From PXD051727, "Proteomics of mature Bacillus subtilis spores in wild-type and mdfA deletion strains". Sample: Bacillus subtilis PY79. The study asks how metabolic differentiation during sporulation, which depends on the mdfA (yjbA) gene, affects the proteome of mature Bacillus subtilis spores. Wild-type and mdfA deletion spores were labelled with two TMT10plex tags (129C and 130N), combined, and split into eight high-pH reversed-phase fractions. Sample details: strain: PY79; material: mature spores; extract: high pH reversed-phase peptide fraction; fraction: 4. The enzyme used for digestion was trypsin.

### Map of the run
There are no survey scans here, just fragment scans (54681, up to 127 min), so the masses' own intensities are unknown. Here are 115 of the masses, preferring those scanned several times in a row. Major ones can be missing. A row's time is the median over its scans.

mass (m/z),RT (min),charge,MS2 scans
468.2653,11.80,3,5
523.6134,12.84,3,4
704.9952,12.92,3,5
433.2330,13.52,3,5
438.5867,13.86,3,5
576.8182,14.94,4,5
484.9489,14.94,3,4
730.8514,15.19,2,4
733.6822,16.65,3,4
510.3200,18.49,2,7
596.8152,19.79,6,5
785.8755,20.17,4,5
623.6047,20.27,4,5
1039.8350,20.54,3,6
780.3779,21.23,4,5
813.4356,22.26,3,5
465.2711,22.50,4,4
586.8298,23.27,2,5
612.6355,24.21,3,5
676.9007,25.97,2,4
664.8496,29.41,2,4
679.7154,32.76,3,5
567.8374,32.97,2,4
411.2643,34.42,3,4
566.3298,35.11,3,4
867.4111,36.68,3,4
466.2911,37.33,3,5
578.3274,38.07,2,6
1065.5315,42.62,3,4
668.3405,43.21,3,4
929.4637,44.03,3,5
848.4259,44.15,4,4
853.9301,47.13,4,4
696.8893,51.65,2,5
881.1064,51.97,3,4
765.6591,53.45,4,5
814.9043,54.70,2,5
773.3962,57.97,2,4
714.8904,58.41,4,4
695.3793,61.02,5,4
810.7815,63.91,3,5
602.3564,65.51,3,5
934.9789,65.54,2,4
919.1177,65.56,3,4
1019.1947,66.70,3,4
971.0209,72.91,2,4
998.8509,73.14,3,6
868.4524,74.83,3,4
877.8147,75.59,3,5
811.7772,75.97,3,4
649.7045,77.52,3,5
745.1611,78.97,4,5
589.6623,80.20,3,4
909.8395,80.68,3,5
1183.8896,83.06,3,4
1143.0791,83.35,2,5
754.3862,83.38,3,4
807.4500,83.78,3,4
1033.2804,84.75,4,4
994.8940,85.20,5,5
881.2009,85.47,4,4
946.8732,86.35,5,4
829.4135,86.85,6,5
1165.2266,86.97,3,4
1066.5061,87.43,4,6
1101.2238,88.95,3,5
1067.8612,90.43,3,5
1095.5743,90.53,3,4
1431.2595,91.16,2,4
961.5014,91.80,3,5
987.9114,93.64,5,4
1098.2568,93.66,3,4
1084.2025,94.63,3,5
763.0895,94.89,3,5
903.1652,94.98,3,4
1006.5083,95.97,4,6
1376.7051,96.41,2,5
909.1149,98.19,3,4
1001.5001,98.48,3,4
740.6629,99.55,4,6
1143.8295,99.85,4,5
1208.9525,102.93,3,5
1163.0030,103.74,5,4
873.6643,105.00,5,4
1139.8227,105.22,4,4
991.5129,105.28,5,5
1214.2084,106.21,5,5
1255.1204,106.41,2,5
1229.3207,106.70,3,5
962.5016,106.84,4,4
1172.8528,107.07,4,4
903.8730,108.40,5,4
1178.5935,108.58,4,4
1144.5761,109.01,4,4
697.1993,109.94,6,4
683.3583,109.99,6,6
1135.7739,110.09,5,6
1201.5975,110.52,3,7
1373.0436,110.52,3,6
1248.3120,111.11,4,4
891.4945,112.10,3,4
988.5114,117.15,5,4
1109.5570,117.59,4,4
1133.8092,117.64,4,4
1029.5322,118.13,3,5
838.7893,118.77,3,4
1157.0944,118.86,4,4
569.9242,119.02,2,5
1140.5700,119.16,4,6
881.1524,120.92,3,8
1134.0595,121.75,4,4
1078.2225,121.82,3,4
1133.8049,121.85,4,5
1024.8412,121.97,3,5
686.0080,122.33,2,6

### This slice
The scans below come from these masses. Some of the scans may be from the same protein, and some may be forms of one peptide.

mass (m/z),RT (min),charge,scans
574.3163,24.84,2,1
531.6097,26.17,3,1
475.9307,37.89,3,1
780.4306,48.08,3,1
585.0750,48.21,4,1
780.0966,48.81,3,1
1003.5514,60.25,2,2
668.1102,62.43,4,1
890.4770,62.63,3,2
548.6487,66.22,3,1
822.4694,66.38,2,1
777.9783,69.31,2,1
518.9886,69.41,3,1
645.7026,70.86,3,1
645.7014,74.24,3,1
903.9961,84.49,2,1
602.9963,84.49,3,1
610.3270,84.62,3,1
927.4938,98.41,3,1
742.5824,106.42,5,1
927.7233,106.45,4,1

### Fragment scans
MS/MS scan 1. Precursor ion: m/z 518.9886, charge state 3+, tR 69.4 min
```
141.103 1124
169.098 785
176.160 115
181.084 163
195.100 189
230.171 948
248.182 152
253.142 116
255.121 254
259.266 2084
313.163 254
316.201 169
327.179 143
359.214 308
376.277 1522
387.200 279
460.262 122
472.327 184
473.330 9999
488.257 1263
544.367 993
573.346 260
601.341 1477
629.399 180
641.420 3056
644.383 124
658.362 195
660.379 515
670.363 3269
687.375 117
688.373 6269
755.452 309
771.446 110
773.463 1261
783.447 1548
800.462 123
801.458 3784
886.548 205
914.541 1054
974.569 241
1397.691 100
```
Rank 1: [+229.1629]-EELSLLPAPK[+229.1629]
Probability correct: 0.99
Protein: Uncharacterized MFS-type transporter YhcA (yhcA, P54585)
Matched peaks: 473.33 y(2), 688.37 b(4), 801.46 b(5), 670.36 b(4)-H2O, 641.42 y(4), 783.45 b(5)-H2O, 376.28 y(1), 601.34 b(3), 488.26 b(2), 773.46 a(5), 141.10 int(PA-CO), 914.54 b(6), 544.37 y(3), 230.17 intact tag, 169.10 int(PA), 660.38 a(4), 359.21 b(1), 573.35 a(3), 886.55 a(6), 460.26 a(2)

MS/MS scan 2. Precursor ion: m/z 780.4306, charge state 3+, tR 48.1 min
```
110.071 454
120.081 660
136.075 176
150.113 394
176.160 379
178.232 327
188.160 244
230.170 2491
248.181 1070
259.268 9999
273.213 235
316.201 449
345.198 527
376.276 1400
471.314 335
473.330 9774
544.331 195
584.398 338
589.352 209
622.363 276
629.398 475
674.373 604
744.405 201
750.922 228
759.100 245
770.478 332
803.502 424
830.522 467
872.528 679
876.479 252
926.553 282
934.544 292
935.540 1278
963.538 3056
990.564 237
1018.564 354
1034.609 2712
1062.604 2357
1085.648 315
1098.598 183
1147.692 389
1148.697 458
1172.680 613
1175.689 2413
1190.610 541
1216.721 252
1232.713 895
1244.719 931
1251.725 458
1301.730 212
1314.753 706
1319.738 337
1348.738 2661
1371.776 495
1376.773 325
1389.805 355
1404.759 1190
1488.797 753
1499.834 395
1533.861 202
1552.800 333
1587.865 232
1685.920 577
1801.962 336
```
Rank 1: [+229.1629]-DK[+229.1629]TC[+57.0215]VIGN[+0.9840]GM[+15.9949]VVDPK[+229.1629] picked at isotope +2
Probability correct: 0.90
Protein: Adenylosuccinate synthetase (purA, P29726)
Matched peaks: 473.33 y(2), 963.54 b(4), 1034.61 a(5), 230.17 intact tag, 1175.69 b(6), 1062.60 b(5), 376.28 y(1), 935.54 a(4), 1404.76 b(9), 1232.71 b(7), 674.37 b(8)^2+, 345.20 b(1), 1148.70 a(6) 13C, 803.50 b(3), 1147.69 a(6), 1376.77 a(9), 926.55 y(7)-CH4SO, 1098.60 y(9)-CH4SO

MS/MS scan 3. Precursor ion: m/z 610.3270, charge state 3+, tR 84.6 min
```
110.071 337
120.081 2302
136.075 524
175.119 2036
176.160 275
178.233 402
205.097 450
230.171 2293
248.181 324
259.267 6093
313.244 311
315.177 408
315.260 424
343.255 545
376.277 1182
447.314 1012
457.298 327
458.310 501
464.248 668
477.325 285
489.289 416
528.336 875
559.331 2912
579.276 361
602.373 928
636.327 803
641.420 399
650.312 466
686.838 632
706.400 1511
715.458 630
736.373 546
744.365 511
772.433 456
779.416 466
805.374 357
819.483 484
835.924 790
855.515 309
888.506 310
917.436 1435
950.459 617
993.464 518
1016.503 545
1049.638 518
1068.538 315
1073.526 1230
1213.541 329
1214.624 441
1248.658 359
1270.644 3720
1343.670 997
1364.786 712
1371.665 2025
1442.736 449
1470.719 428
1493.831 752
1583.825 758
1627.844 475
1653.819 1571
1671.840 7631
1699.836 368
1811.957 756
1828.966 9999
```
Rank 1: [+229.1629]-ITDFLSENAEVIAR, carrying a sodium ion in place of a proton (+21.982 Da) at an undetermined site
Probability correct: 0.90
Protein: Adenylosuccinate synthetase (purA, P29726)
Matched peaks: 1828.97 precursor, 1270.64 y(11), 559.33 b(3), 120.08 immonium F, 230.17 intact tag, 175.12 y(1), 1371.67 b(10), 706.40 b(4), 1343.67 a(10), 1583.83 b(12), 343.26 b(1), 993.46 y(9)-NH3, 458.31 y(4), 819.48 b(5), 772.43 y(7), 315.26 a(1), 888.51 b(6)-H2O

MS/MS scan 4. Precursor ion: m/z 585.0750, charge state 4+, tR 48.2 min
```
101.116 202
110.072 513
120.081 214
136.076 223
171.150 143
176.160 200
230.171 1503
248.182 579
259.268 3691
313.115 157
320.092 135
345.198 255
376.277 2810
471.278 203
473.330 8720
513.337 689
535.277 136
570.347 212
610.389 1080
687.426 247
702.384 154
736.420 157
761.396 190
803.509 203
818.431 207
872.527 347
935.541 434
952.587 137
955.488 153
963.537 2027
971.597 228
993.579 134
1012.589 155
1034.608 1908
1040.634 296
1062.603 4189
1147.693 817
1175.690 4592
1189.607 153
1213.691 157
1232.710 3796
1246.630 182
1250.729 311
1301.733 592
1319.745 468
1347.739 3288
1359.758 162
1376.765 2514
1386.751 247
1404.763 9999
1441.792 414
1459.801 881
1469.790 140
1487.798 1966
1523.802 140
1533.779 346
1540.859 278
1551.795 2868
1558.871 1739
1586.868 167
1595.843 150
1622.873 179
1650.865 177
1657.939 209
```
Rank 1: [+229.1629]-DK[+229.1629]TC[+57.0215]VIGN[+0.9840]GM[+15.9949]VVDPK[+229.1629]
Probability correct: 0.98
Protein: Adenylosuccinate synthetase (purA, P29726)
Matched peaks: 1404.76 b(9), 473.33 y(2), 1175.69 b(6), 1062.60 b(5), 1232.71 b(7), 1347.74 b(8), 1551.80 b(10), 376.28 y(1), 1376.77 a(9), 963.54 b(4), 1487.80 b(10)-CH4SO, 1034.61 a(5), 230.17 intact tag, 1147.69 a(6), 1319.75 a(8), 935.54 a(4), 1533.78 b(10)-H2O, 345.20 b(1), 1386.75 b(9)-H2O, 687.43 y(4), 570.35 y(3)-H2O, 803.51 b(3), 1622.87 a(11), 1650.87 b(11), 1586.87 b(11)-CH4SO, 1523.80 a(10), 320.09 int(N[+0.9840]GM[+15.9949])

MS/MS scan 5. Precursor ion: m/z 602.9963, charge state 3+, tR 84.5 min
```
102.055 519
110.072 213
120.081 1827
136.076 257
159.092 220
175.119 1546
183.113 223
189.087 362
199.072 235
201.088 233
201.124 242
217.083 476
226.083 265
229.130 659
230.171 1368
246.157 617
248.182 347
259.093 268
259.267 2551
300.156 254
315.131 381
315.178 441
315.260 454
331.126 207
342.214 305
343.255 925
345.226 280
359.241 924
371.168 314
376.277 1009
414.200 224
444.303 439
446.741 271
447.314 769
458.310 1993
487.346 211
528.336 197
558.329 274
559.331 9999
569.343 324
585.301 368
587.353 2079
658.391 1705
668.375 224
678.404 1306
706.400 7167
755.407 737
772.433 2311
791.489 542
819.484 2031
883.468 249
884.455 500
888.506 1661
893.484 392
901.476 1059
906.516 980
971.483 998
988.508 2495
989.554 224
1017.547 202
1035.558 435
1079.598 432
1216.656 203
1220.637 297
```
Relative to scan 3, this peptide measures about 21.99 Da lighter. The peaks in common include that scan's b(1), b(3), b(4), b(5), y(1), y(4) and y(7).
Rank 1: [+229.1629]-ITDFLSENAEVIAR
Probability correct: 0.99
Protein: Adenylosuccinate synthetase (purA, P29726)
Matched peaks: 559.33 b(3), 706.40 b(4), 988.51 y(9), 772.43 y(7), 587.35 y(5), 819.48 b(5), 458.31 y(4), 120.08 immonium F, 658.39 y(6), 888.51 b(6)-H2O, 175.12 y(1), 230.17 intact tag, 678.40 a(4), 901.48 y(8), 971.48 y(9)-NH3, 906.52 b(6), 343.26 b(1), 359.24 y(3), 755.41 y(7)-NH3, 229.13 y(2)-NH3, 246.16 y(2), 791.49 a(5), 102.06 immonium E, 884.46 y(8)-NH3, 217.08 int(TD), 315.26 a(1), 444.30 b(2), 1035.56 b(7), 315.13 int(ENA), 189.09 int(TD-CO), 569.34 y(5)-H2O, 342.21 y(3)-NH3, 1220.64 b(9), 300.16 int(AEV), 883.47 y(8)-H2O, 201.12 int(LS), 199.07 int(TD-H2O), 201.09 int(AE), 414.20 int(NAEV), 183.11 int(LS-H2O), 331.13 int(SEN), 1017.55 b(7)-H2O

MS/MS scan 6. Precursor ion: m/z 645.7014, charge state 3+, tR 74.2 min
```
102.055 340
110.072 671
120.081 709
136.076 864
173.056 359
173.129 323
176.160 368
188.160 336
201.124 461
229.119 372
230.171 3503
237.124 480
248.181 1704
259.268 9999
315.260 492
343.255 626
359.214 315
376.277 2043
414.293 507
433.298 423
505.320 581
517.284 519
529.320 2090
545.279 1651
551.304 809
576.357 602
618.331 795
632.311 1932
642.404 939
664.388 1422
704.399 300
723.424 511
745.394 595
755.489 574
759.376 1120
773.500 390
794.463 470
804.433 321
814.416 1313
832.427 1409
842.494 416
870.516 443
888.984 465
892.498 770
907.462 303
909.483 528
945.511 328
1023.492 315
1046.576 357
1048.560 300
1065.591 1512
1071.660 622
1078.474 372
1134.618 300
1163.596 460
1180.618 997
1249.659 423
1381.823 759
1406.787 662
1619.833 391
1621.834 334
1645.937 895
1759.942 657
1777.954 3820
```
Rank 1: [+229.1629]-IADLLDRDAFAEK[+229.1629]
Probability correct: 0.99
Protein: Adenylosuccinate synthetase (purA, P29726)
Matched peaks: 230.17 intact tag, 529.32 b(3), 376.28 y(1), 1065.59 y(7), 1180.62 y(8), 642.40 b(4), 120.08 immonium F, 1406.79 y(10), 343.26 b(1), 576.36 y(3), 505.32 y(2), 755.49 b(5), 909.48 y(6), 723.42 y(4), 414.29 b(2), 315.26 a(1), 794.46 y(5), 1163.60 y(8)-NH3, 870.52 b(6), 102.06 immonium E, 1048.56 y(7)-NH3

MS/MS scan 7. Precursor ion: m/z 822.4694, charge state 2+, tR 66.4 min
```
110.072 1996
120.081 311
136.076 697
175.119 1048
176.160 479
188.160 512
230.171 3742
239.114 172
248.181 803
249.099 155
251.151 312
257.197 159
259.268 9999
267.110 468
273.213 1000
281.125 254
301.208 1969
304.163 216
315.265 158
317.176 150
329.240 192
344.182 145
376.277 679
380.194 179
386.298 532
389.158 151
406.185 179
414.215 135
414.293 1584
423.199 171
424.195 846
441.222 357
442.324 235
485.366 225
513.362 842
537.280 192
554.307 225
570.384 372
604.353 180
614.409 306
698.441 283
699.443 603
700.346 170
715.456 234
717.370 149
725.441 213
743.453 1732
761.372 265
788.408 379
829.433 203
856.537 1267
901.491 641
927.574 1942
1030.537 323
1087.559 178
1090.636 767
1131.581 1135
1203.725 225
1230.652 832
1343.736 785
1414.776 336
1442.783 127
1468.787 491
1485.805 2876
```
Rank 1: [+229.1629]-ALVTELAYLHER
Probability correct: 0.99
Protein: Adenylosuccinate synthetase (purA, P29726)
Matched peaks: 230.17 intact tag, 110.07 immonium H, 301.21 b(1), 927.57 b(7), 743.45 b(5), 414.29 b(2), 856.54 b(6), 1131.58 y(9), 175.12 y(1), 273.21 a(1), 424.20 y(3)-NH3, 513.36 b(3), 1230.65 y(10), 1343.74 y(11), 1090.64 b(8), 136.08 immonium Y, 901.49 y(7), 386.30 a(2), 267.11 int(HE), 788.41 y(6), 441.22 y(3), 1030.54 y(8), 251.15 int(LH), 614.41 b(4), 715.46 a(5), 554.31 y(4), 1203.73 b(9), 485.37 a(3), 304.16 y(2), 725.44 b(5)-H2O, 537.28 y(4)-NH3, 380.19 int(LHE), 239.11 int(HE-CO), 700.35 y(5)-NH3, 249.10 int(HE-H2O), 717.37 y(5), 344.18 int(TEL), 414.22 int(YLH)

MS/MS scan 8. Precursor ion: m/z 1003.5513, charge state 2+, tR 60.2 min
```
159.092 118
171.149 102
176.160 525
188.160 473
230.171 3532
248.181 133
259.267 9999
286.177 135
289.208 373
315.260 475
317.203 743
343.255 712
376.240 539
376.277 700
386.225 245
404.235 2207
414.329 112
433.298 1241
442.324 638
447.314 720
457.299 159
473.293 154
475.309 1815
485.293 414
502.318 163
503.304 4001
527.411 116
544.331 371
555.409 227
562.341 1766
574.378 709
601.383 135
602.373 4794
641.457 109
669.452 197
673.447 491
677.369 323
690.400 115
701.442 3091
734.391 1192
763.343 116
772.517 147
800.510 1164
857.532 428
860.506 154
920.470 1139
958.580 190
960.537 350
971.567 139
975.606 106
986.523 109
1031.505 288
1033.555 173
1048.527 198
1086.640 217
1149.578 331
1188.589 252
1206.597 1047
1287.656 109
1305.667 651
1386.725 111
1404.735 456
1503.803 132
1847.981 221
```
Rank 1: [+229.1629]-SSVVVVGTQWGDEGK[+229.1629]
Probability correct: 0.99
Protein: Adenylosuccinate synthetase (purA, P29726)
Matched peaks: 602.37 b(4), 503.30 b(3), 230.17 intact tag, 701.44 b(5), 404.24 b(2), 475.31 a(3), 562.34 y(3), 433.30 y(2), 734.39 y(5), 800.51 b(6), 920.47 y(6), 1206.60 y(9), 317.20 b(1), 574.38 a(4), 376.28 y(1), 1305.67 y(10), 376.24 a(2), 673.45 a(5), 1404.74 y(11), 857.53 b(7), 485.29 b(3)-H2O, 289.21 a(1), 544.33 y(3)-H2O, 1149.58 y(8), 677.37 y(4), 1031.51 y(7)-NH3, 1188.59 y(9)-H2O, 386.23 b(2)-H2O, 1086.64 b(9), 1048.53 y(7), 958.58 b(8), 772.52 a(6), 286.18 int(SVV), 1503.80 y(12), 159.09 immonium W, 1386.73 y(11)-H2O, 1287.66 y(10)-H2O

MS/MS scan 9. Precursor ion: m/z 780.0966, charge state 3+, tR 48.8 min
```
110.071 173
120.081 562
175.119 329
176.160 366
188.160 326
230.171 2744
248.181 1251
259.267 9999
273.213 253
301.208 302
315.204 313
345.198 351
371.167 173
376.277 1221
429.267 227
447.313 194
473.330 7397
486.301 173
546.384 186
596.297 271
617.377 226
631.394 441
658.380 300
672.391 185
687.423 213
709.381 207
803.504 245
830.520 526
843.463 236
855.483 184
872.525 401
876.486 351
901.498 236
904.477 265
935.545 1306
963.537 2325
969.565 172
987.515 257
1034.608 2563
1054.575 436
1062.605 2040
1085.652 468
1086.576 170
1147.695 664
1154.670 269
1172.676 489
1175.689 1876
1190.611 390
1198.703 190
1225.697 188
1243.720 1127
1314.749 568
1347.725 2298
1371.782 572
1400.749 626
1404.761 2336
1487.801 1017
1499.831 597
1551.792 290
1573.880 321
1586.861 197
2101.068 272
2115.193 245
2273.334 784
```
Rank 1: [+229.1629]-DK[+229.1629]TC[+57.0215]VIGN[+0.9840]GM[+15.9949]VVDPK[+229.1629] picked at isotope +1
Probability correct: 0.90
Protein: Adenylosuccinate synthetase (purA, P29726)
Matched peaks: 473.33 y(2), 230.17 intact tag, 1034.61 a(5), 1404.76 b(9), 963.54 b(4), 1062.61 b(5), 1175.69 b(6), 935.55 a(4), 376.28 y(1), 1487.80 b(10)-CH4SO, 1147.70 a(6), 345.20 b(1), 1551.79 b(10), 803.50 b(3), 687.42 y(4), 1586.86 b(11)-CH4SO

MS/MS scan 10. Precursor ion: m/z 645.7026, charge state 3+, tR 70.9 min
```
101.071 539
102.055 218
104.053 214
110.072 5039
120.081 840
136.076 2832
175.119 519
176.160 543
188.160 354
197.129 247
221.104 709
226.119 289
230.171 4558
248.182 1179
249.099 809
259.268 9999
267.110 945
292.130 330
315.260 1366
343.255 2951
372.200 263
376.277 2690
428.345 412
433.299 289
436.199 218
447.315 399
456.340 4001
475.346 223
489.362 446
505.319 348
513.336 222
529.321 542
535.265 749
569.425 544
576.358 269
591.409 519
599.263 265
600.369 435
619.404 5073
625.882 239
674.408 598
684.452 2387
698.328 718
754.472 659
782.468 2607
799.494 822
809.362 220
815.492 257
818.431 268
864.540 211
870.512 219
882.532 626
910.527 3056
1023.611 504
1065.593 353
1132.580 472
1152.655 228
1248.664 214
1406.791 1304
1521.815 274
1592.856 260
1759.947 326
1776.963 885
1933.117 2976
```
The same precursor as scan 6, but 3 min earlier. The peaks in common include scan 6's b(1), b(3), b(6), y(1), y(2), y(3), y(7) and y(10).
Rank 1: [+229.1629]-IADLLDRDAFAEK[+229.1629]
Probability correct: 0.99
Protein: Adenylosuccinate synthetase (purA, P29726)
Matched peaks: 230.17 intact tag, 343.26 b(1), 376.28 y(1), 315.26 a(1), 1406.79 y(10), 120.08 immonium F, 529.32 b(3), 1065.59 y(7), 505.32 y(2), 1521.82 y(11), 576.36 y(3), 1592.86 y(12), 870.51 b(6), 102.06 immonium E

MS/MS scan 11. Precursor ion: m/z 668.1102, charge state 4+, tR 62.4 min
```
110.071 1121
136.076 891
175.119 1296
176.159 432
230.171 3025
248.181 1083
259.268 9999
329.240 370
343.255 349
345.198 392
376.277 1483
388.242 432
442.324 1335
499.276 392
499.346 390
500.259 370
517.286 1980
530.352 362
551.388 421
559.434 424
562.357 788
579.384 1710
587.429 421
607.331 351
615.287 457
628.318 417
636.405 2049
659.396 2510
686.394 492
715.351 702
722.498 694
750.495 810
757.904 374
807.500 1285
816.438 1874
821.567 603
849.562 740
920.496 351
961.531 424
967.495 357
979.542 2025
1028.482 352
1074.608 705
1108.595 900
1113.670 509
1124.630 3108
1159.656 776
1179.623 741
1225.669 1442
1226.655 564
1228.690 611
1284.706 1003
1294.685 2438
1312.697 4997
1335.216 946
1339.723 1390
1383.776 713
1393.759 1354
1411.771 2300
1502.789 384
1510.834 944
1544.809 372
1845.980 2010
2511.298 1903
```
Rank 1: [+229.1629]-K[+229.1629]YVC[+57.0215]DTSVVLNDALDEGRR picked at isotope +1
Probability correct: 0.99
Protein: Adenylosuccinate synthetase (purA, P29726)
Matched peaks: 1312.70 b(7), 1124.63 b(5), 230.17 intact tag, 1294.69 b(7)-H2O, 1411.77 b(8), 517.29 y(4), 816.44 y(7), 1225.67 b(6), 1393.76 b(8)-H2O, 175.12 y(1), 1284.71 a(7), 1510.83 b(9), 136.08 immonium Y, 750.50 b(2), 849.56 b(3), 1383.78 a(8), 722.50 a(2), 821.57 a(3), 615.29 y(5)-NH3, 388.24 y(3), 559.43 a(1), 587.43 b(1), 499.28 y(4)-H2O, 1544.81 y(14), 500.26 y(4)-NH3, 1028.48 y(9)-NH3

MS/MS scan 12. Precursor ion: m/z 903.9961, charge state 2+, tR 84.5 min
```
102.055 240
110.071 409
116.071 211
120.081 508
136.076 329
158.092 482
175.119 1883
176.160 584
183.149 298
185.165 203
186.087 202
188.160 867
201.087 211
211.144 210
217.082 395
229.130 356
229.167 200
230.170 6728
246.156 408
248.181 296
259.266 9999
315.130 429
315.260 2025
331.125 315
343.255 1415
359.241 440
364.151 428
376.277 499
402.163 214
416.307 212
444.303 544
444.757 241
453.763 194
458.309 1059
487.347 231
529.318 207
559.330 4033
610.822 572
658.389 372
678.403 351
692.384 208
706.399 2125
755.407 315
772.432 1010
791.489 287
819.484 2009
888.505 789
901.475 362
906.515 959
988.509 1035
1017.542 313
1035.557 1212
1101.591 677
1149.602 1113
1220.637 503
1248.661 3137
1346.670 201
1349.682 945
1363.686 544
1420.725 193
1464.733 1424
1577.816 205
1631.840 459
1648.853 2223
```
The same neutral mass as scan 5, in a different charge state and at about the same time. Shared peaks include that scan's y(1), y(2), y(3), y(4), y(6), y(7), y(8) and y(9).
Rank 1: [+229.1629]-ITDFLSENAEVIAR
Probability correct: 0.99
Protein: Adenylosuccinate synthetase (purA, P29726)
Matched peaks: 230.17 intact tag, 559.33 b(3), 1248.66 y(11), 706.40 b(4), 315.26 a(1), 819.48 b(5), 175.12 y(1), 1464.73 y(13), 343.26 b(1), 1035.56 b(7), 1149.60 b(8), 458.31 y(4), 988.51 y(9), 772.43 y(7), 906.52 b(6), 1349.68 b(10), 888.51 b(6)-H2O, 1101.59 y(10), 444.30 b(2), 1363.69 y(12), 120.08 immonium F, 1220.64 b(9), 158.09 y(1)-NH3, 359.24 y(3), 315.13 int(ENA), 364.15 int(TDF), 246.16 y(2), 217.08 int(TD), 658.39 y(6), 901.48 y(8), 229.13 y(2)-NH3, 678.40 a(4), 331.13 int(SEN), 755.41 y(7)-NH3, 1017.54 b(7)-H2O, 791.49 a(5), 102.06 immonium E, 402.16 int(SENA), 416.31 a(2), 201.09 int(AE), 186.09 int(NA), 1346.67 y(12)-NH3

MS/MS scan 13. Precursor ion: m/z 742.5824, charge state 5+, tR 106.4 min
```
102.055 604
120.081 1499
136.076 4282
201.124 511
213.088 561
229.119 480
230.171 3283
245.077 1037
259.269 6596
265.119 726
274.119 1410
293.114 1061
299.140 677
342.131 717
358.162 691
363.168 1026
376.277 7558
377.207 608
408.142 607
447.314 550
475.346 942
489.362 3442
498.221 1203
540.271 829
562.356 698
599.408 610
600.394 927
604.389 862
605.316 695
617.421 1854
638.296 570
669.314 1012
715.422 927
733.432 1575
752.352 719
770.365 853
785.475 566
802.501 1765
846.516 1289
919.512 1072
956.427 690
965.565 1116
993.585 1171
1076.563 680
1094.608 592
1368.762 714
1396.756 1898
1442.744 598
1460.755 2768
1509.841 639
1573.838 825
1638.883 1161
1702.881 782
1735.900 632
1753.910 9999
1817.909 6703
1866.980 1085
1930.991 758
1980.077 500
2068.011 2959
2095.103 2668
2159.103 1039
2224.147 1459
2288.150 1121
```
Rank 1: [+229.1629]-M[+15.9949]YETEGFK[+229.1629]LEDILDEYYEYGQQIK[+229.1629] picked at isotope +1
Probability correct: 0.99
Protein: Adenylosuccinate synthetase (purA, P29726)
Matched peaks: 1753.91 b(11)-CH4SO, 376.28 y(1), 1817.91 b(11), 136.08 immonium Y, 489.36 y(2), 230.17 intact tag, 1460.76 b(8), 2095.10 b(14)-CH4SO, 1396.76 b(8)-CH4SO, 617.42 y(3), 802.50 y(5), 120.08 immonium F, 2224.15 b(15)-CH4SO, 1638.88 b(10)-CH4SO, 2288.15 b(15), 965.57 y(6), 293.11 int(YE), 2159.10 b(14), 245.08 int(ED), 669.31 b(3), 600.39 y(3)-NH3, 715.42 int(K[+229.1629]LED), 770.37 b(4), 540.27 b(2), 1573.84 b(9), 1702.88 b(10), 1930.99 b(12), 265.12 int(YE-CO), 752.35 b(4)-H2O, 562.36 int(GFK[+229.1629]), 605.32 b(3)-CH4SO, 358.16 int(LED), 956.43 b(6), 1509.84 b(9)-CH4SO, 599.41 y(3)-H2O, 377.21 b(1), 408.14 int(DEY), 102.06 immonium E, 1442.74 b(8)-H2O, 1094.61 y(7), 785.48 y(5)-NH3, 201.12 int(DI-CO), 1980.08 b(13)-CH4SO, 229.12 int(DI)

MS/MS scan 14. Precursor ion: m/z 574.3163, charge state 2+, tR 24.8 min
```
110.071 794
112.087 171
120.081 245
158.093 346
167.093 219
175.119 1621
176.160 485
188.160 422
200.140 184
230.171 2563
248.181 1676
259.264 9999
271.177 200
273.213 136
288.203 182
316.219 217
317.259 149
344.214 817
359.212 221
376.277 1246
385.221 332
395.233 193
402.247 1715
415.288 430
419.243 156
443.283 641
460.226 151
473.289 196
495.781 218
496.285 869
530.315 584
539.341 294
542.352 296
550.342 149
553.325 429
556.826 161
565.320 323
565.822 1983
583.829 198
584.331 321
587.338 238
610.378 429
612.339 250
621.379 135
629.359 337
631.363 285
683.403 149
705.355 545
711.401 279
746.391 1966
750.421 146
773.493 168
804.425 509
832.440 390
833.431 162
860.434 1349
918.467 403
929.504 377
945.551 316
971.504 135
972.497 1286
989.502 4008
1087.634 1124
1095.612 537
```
Rank 1: [+229.1629]-NVSTDNLR
Probability correct: 0.99
Protein: Adenylosuccinate synthetase (purA, P29726)
Matched peaks: 230.17 intact tag, 746.39 b(5), 402.25 y(3), 175.12 y(1), 860.43 b(6), 344.21 b(1), 443.28 b(2), 530.32 b(3), 705.36 y(6), 804.43 y(7), 415.29 a(2), 832.44 a(6), 158.09 y(1)-NH3, 385.22 y(3)-NH3, 631.36 b(4), 316.22 a(1), 271.18 y(2)-NH3, 288.20 y(2), 112.09 immonium R-NH3

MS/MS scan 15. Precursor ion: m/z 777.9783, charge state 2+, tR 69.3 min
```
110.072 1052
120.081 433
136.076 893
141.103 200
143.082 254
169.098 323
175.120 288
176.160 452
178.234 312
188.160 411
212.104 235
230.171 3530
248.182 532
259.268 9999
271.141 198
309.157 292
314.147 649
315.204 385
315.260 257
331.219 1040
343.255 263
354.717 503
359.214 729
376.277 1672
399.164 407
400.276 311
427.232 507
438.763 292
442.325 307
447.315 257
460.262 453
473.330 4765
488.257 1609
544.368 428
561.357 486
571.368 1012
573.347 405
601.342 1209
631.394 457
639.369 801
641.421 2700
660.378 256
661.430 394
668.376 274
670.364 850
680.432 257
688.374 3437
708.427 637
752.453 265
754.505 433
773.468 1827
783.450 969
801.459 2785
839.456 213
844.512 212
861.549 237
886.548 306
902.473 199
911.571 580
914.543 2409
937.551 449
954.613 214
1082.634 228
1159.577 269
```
Same neutral mass as scan 1, at another charge and at about the same time. Shared peaks include that scan's b(3), b(4), b(5), b(6), y(1), y(2), y(3) and y(4).
Rank 1: [+229.1629]-EELSLLPAPK[+229.1629]
Probability correct: 0.99
Protein: Uncharacterized MFS-type transporter YhcA (yhcA, P54585)
Matched peaks: 473.33 y(2), 230.17 intact tag, 688.37 b(4), 801.46 b(5), 641.42 y(4), 914.54 b(6), 773.47 a(5), 376.28 y(1), 488.26 b(2), 601.34 b(3), 331.22 a(1), 783.45 b(5)-H2O, 670.36 b(4)-H2O, 359.21 b(1), 460.26 a(2), 754.51 y(5), 544.37 y(3), 573.35 a(3), 169.10 int(PA), 886.55 a(6), 660.38 a(4), 1082.63 b(8), 141.10 int(PA-CO)

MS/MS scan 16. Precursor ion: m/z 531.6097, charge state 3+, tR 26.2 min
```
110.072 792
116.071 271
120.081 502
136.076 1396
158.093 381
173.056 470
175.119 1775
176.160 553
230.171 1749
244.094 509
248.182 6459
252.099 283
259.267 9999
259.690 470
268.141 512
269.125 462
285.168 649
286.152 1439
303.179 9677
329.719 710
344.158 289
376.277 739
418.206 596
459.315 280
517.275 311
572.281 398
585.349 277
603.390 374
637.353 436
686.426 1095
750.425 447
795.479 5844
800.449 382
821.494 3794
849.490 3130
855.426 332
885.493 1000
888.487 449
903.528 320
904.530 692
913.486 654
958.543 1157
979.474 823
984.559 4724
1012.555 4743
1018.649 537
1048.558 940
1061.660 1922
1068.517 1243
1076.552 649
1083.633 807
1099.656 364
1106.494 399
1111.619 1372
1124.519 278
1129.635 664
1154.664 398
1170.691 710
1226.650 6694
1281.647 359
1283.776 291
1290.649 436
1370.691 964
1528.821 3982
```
Rank 1: none found

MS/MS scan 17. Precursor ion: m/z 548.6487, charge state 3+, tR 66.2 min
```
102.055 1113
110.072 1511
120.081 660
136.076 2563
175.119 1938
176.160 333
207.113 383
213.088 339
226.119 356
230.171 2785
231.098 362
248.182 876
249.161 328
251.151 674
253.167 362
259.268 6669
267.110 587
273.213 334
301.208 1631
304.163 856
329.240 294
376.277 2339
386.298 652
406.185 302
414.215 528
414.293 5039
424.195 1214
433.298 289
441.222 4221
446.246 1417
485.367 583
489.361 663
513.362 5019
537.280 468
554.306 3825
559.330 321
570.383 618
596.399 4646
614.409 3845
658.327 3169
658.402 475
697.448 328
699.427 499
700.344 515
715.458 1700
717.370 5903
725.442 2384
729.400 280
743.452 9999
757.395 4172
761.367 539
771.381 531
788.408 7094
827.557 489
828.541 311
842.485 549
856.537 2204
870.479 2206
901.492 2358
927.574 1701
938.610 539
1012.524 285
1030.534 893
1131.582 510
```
The same neutral mass as scan 7, at another charge and at about the same time. The peaks in common include scan 7's y(2), y(3), y(4), y(5), y(6), y(7), y(8) and y(9).
Rank 1: [+229.1629]-ALVTELAYLHER
Probability correct: 0.99
Protein: Adenylosuccinate synthetase (purA, P29726)
Matched peaks: 743.45 b(5), 788.41 y(6), 717.37 y(5), 414.29 b(2), 513.36 b(3), 596.40 b(4)-H2O, 441.22 y(3), 614.41 b(4), 554.31 y(4), 230.17 intact tag, 136.08 immonium Y, 725.44 b(5)-H2O, 901.49 y(7), 856.54 b(6), 175.12 y(1), 927.57 b(7), 715.46 a(5), 301.21 b(1), 110.07 immonium H, 424.20 y(3)-NH3, 102.06 immonium E, 1030.53 y(8), 304.16 y(2), 251.15 int(LH), 386.30 a(2), 267.11 int(HE), 485.37 a(3), 771.38 y(6)-NH3, 414.22 int(YLH), 700.34 y(5)-NH3, 1131.58 y(9), 537.28 y(4)-NH3, 231.10 int(TE), 213.09 int(TE-H2O), 273.21 a(1), 828.54 a(6), 1012.52 y(8)-H2O

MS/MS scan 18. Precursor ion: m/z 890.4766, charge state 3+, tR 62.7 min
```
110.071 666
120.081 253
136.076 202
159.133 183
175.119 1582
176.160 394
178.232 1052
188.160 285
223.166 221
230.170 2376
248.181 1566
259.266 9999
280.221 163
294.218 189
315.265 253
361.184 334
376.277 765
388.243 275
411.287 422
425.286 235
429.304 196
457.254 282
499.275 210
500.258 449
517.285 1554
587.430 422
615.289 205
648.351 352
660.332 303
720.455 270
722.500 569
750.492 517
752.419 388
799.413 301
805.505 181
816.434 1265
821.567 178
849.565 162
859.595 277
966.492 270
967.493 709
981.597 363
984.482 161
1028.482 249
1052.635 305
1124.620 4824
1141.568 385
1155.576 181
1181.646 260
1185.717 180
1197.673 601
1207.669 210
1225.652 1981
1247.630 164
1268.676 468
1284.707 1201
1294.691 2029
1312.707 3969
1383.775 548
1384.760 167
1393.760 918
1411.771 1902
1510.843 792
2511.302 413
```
Rank 1: [+229.1629]-K[+229.1629]YVC[+57.0215]DTSVVLNDALDEGRR picked at isotope +1
Probability correct: 0.99
Protein: Adenylosuccinate synthetase (purA, P29726)
Matched peaks: 1124.62 b(5), 1312.71 b(7), 230.17 intact tag, 1294.69 b(7)-H2O, 1411.77 b(8), 175.12 y(1), 517.29 y(4), 816.43 y(7), 1284.71 a(7), 1393.76 b(8)-H2O, 1510.84 b(9), 722.50 a(2), 1383.78 a(8), 750.49 b(2), 500.26 y(4)-NH3, 587.43 b(1), 1141.57 y(10)-NH3, 799.41 y(7)-NH3, 388.24 y(3), 1028.48 y(9)-NH3, 425.29 b(3)^2+, 499.28 y(4)-H2O, 1207.67 b(6)-H2O, 615.29 y(5)-NH3, 136.08 immonium Y, 294.22 b(1)^2+, 821.57 a(3), 849.57 b(3)

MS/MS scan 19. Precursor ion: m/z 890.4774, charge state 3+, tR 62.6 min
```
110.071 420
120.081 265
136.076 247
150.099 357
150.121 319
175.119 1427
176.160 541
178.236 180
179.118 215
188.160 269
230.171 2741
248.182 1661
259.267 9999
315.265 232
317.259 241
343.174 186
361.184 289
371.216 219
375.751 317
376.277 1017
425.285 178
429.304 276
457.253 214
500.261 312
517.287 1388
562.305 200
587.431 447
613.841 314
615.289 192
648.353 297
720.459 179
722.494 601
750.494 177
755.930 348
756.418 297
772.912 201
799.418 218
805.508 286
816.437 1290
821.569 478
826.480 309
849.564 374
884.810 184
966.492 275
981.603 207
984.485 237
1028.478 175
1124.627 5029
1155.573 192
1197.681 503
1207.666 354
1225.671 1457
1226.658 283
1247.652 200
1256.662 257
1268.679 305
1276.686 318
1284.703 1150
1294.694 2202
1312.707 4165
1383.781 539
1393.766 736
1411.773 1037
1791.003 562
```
Rank 1: [+229.1629]-K[+229.1629]YVC[+57.0215]DTSVVLNDALDEGRR picked at isotope +1
Probability correct: 0.99
Protein: Adenylosuccinate synthetase (purA, P29726)
Matched peaks: 1124.63 b(5), 1312.71 b(7), 230.17 intact tag, 1294.69 b(7)-H2O, 1225.67 b(6), 175.12 y(1), 517.29 y(4), 816.44 y(7), 1284.70 a(7), 1411.77 b(8), 1393.77 b(8)-H2O, 722.49 a(2), 1383.78 a(8), 1197.68 a(6), 821.57 a(3), 587.43 b(1), 849.56 b(3), 1207.67 b(6)-H2O, 755.93 b(9)^2+, 375.75 b(2)^2+, 500.26 y(4)-NH3, 136.08 immonium Y, 371.22 y(3)-NH3, 772.91 y(14)^2+, 1247.65 b(18)^2+, 615.29 y(5)-NH3, 343.17 int(EGR), 425.29 b(3)^2+, 750.49 b(2), 1028.48 y(9)-NH3

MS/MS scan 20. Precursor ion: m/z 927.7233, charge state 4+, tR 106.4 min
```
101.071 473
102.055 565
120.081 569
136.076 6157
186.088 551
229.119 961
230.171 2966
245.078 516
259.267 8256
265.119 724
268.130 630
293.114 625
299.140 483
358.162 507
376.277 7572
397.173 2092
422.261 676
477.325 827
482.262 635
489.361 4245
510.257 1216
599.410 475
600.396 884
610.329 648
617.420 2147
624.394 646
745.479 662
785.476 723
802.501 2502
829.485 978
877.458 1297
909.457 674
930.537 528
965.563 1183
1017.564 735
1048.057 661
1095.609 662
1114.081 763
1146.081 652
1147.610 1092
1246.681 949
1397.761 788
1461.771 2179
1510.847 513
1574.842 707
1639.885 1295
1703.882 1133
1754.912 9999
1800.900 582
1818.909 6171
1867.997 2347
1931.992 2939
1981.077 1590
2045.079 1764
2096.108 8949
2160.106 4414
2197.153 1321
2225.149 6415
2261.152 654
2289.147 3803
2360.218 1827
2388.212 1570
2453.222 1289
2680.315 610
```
Rank 1: [+229.1629]-M[+15.9949]YETEGFK[+229.1629]LEDILDEYYEYGQQIK[+229.1629]
Probability correct: 0.90
Protein: Adenylosuccinate synthetase (purA, P29726)
Matched peaks: 376.28 y(1), 136.08 immonium Y, 489.36 y(2), 230.17 intact tag, 802.50 y(5), 617.42 y(3), 965.56 y(6), 600.40 y(3)-NH3, 785.48 y(5)-NH3, 909.46 b(11)^2+, 745.48 y(4), 120.08 immonium F, 102.06 immonium E, 358.16 int(LED), 599.41 y(3)-H2O, 101.07 immonium Q

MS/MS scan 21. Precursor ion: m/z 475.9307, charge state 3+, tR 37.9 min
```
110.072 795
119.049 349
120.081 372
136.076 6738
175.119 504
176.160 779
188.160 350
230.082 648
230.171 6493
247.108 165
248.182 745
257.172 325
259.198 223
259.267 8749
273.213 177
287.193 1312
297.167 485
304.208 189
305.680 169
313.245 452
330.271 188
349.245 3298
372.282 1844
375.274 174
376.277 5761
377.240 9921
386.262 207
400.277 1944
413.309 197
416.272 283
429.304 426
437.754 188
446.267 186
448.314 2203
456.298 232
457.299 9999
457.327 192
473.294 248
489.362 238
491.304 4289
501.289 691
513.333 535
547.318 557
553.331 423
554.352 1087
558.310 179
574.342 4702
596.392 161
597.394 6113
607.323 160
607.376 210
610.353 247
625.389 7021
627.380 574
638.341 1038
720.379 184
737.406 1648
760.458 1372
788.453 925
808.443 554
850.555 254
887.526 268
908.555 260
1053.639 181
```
Rank 1: [+229.1629]-GIGPAYM[+15.9949]DK[+229.1629]
Probability correct: 0.99
Protein: Adenylosuccinate synthetase (purA, P29726)
Matched peaks: 457.30 b(3), 625.39 b(5), 136.08 immonium Y, 230.17 intact tag, 597.39 a(5), 376.28 y(1), 574.34 y(3)-CH4SO, 491.30 y(2), 400.28 b(2), 372.28 a(2), 737.41 y(4)-CH4SO, 760.46 a(6), 287.19 b(1), 554.35 b(4), 638.34 y(3), 788.45 b(6), 808.44 y(5)-CH4SO, 429.30 a(3), 473.29 y(2)-H2O, 259.20 a(1), 607.38 b(5)-H2O

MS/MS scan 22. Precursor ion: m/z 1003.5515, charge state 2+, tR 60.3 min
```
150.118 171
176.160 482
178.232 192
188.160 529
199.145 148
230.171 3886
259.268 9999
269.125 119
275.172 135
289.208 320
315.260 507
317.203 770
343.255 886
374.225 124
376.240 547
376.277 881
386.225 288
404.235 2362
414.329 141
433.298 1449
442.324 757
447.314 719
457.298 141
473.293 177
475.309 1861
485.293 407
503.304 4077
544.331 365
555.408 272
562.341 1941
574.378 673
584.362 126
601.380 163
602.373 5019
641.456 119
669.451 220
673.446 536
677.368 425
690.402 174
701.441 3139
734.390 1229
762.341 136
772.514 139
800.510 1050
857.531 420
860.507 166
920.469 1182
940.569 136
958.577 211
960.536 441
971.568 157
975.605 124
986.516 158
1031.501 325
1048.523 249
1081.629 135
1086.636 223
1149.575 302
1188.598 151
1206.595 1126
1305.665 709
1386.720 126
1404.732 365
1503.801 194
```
The same precursor as scan 8 and at about the same time. The peaks in common include scan 8's y(5), y(6), y(7), y(8), y(9), y(10), y(11) and y(12).
Rank 1: [+229.1629]-SSVVVVGTQWGDEGK[+229.1629]
Probability correct: 0.99
Protein: Adenylosuccinate synthetase (purA, P29726)
Matched peaks: 602.37 b(4), 503.30 b(3), 230.17 intact tag, 701.44 b(5), 404.24 b(2), 562.34 y(3), 475.31 a(3), 433.30 y(2), 734.39 y(5), 920.47 y(6), 1206.60 y(9), 800.51 b(6), 376.28 y(1), 317.20 b(1), 1305.67 y(10), 574.38 a(4), 376.24 a(2), 673.45 a(5), 677.37 y(4), 857.53 b(7), 485.29 b(3)-H2O, 544.33 y(3)-H2O, 1404.73 y(11), 1031.50 y(7)-NH3, 289.21 a(1), 1149.58 y(8), 386.23 b(2)-H2O, 1048.52 y(7), 1086.64 b(9), 958.58 b(8), 1503.80 y(12), 1188.60 y(9)-H2O, 199.15 int(VV), 772.51 a(6), 940.57 b(8)-H2O, 1386.72 y(11)-H2O, 584.36 b(4)-H2O

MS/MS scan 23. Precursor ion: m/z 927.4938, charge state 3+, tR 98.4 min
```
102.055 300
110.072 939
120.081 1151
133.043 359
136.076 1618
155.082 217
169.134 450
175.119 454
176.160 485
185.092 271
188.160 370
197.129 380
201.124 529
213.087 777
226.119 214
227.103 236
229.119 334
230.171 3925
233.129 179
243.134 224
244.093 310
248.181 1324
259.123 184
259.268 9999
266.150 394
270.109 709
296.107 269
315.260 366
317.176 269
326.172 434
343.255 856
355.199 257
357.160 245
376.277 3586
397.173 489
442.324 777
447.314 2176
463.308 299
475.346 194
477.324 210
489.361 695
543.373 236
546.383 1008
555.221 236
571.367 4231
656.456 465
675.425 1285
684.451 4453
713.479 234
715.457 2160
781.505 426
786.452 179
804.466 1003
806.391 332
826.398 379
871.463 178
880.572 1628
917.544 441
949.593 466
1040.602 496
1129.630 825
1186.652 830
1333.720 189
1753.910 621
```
Rank 1: [+229.1629]-IVEIPVC[+57.0215]YGGEFGPDLEEVAK[+229.1629] picked at isotope +1
Probability correct: 0.99
Protein: 5-oxoprolinase subunit B (pxpB, P60495)
Matched peaks: 684.45 b(4), 571.37 b(3), 230.17 intact tag, 376.28 y(1), 447.31 y(2), 880.57 b(6), 136.08 immonium Y, 675.43 y(4), 120.08 immonium F, 546.38 y(3), 804.47 y(5), 343.26 b(1), 1186.65 y(9), 1129.63 y(8), 213.09 int(PD), 442.32 b(2), 270.11 int(GPD), 201.12 int(VE-CO), 1040.60 b(7), 656.46 a(4), 169.13 int(PV-CO), 917.54 y(6), 326.17 int(PDL), 781.51 b(5), 197.13 int(PV), 315.26 a(1), 133.04 immonium C(cam), 229.12 int(VE), 244.09 int(GGE), 102.06 immonium E, 185.09 int(PD-CO), 357.16 int(PVC[+57.0215]), 543.37 a(3), 243.13 int(EI), 155.08 int(GP), 1333.72 y(10), 786.45 y(5)-H2O

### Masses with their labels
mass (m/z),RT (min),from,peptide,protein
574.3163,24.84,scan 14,[+229.1629]-NVSTDNLR,purA
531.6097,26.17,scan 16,not assigned,-
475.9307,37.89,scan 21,[+229.1629]-GIGPAYM[+15.9949]DK[+229.1629],purA
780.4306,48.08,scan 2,[+229.1629]-DK[+229.1629]TC[+57.0215]VIGN[+0.9840]GM[+15.9949]VVDPK[+229.1629] picked at isotope +2,purA
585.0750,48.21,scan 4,[+229.1629]-DK[+229.1629]TC[+57.0215]VIGN[+0.9840]GM[+15.9949]VVDPK[+229.1629],purA
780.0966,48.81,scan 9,[+229.1629]-DK[+229.1629]TC[+57.0215]VIGN[+0.9840]GM[+15.9949]VVDPK[+229.1629] picked at isotope +1,purA
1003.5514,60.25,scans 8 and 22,[+229.1629]-SSVVVVGTQWGDEGK[+229.1629],purA
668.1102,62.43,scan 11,[+229.1629]-K[+229.1629]YVC[+57.0215]DTSVVLNDALDEGRR picked at isotope +1,purA
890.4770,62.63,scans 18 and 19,[+229.1629]-K[+229.1629]YVC[+57.0215]DTSVVLNDALDEGRR picked at isotope +1,purA
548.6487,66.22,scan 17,[+229.1629]-ALVTELAYLHER,purA
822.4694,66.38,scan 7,[+229.1629]-ALVTELAYLHER,purA
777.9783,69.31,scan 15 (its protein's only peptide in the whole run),[+229.1629]-EELSLLPAPK[+229.1629],yhcA (rests on one peptide)
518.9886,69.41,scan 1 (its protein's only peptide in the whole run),[+229.1629]-EELSLLPAPK[+229.1629],yhcA (rests on one peptide)
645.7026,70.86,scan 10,[+229.1629]-IADLLDRDAFAEK[+229.1629],purA
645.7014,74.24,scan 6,[+229.1629]-IADLLDRDAFAEK[+229.1629],purA
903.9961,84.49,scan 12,[+229.1629]-ITDFLSENAEVIAR,purA
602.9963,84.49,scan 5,[+229.1629]-ITDFLSENAEVIAR,purA
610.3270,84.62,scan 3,"[+229.1629]-ITDFLSENAEVIAR, carrying a sodium ion in place of a proton (+21.982 Da) at an undetermined site",purA
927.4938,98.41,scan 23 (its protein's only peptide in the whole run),[+229.1629]-IVEIPVC[+57.0215]YGGEFGPDLEEVAK[+229.1629] picked at isotope +1,pxpB (rests on one peptide)
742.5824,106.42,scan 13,[+229.1629]-M[+15.9949]YETEGFK[+229.1629]LEDILDEYYEYGQQIK[+229.1629] picked at isotope +1,purA
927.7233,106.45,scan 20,[+229.1629]-M[+15.9949]YETEGFK[+229.1629]LEDILDEYYEYGQQIK[+229.1629],purA

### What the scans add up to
- Scans 2, 3, 4, 5, 6, 7, 8, 9, 10, 11, 12, 13, 14, 17, 18, 19, 20, 21 and 22: 9 peptides of Adenylosuccinate synthetase (purA, P29726). These scans cover residues 2-16, 19-32, 63-97, 131-139, 147-159 and 174-216 of its 430 residues.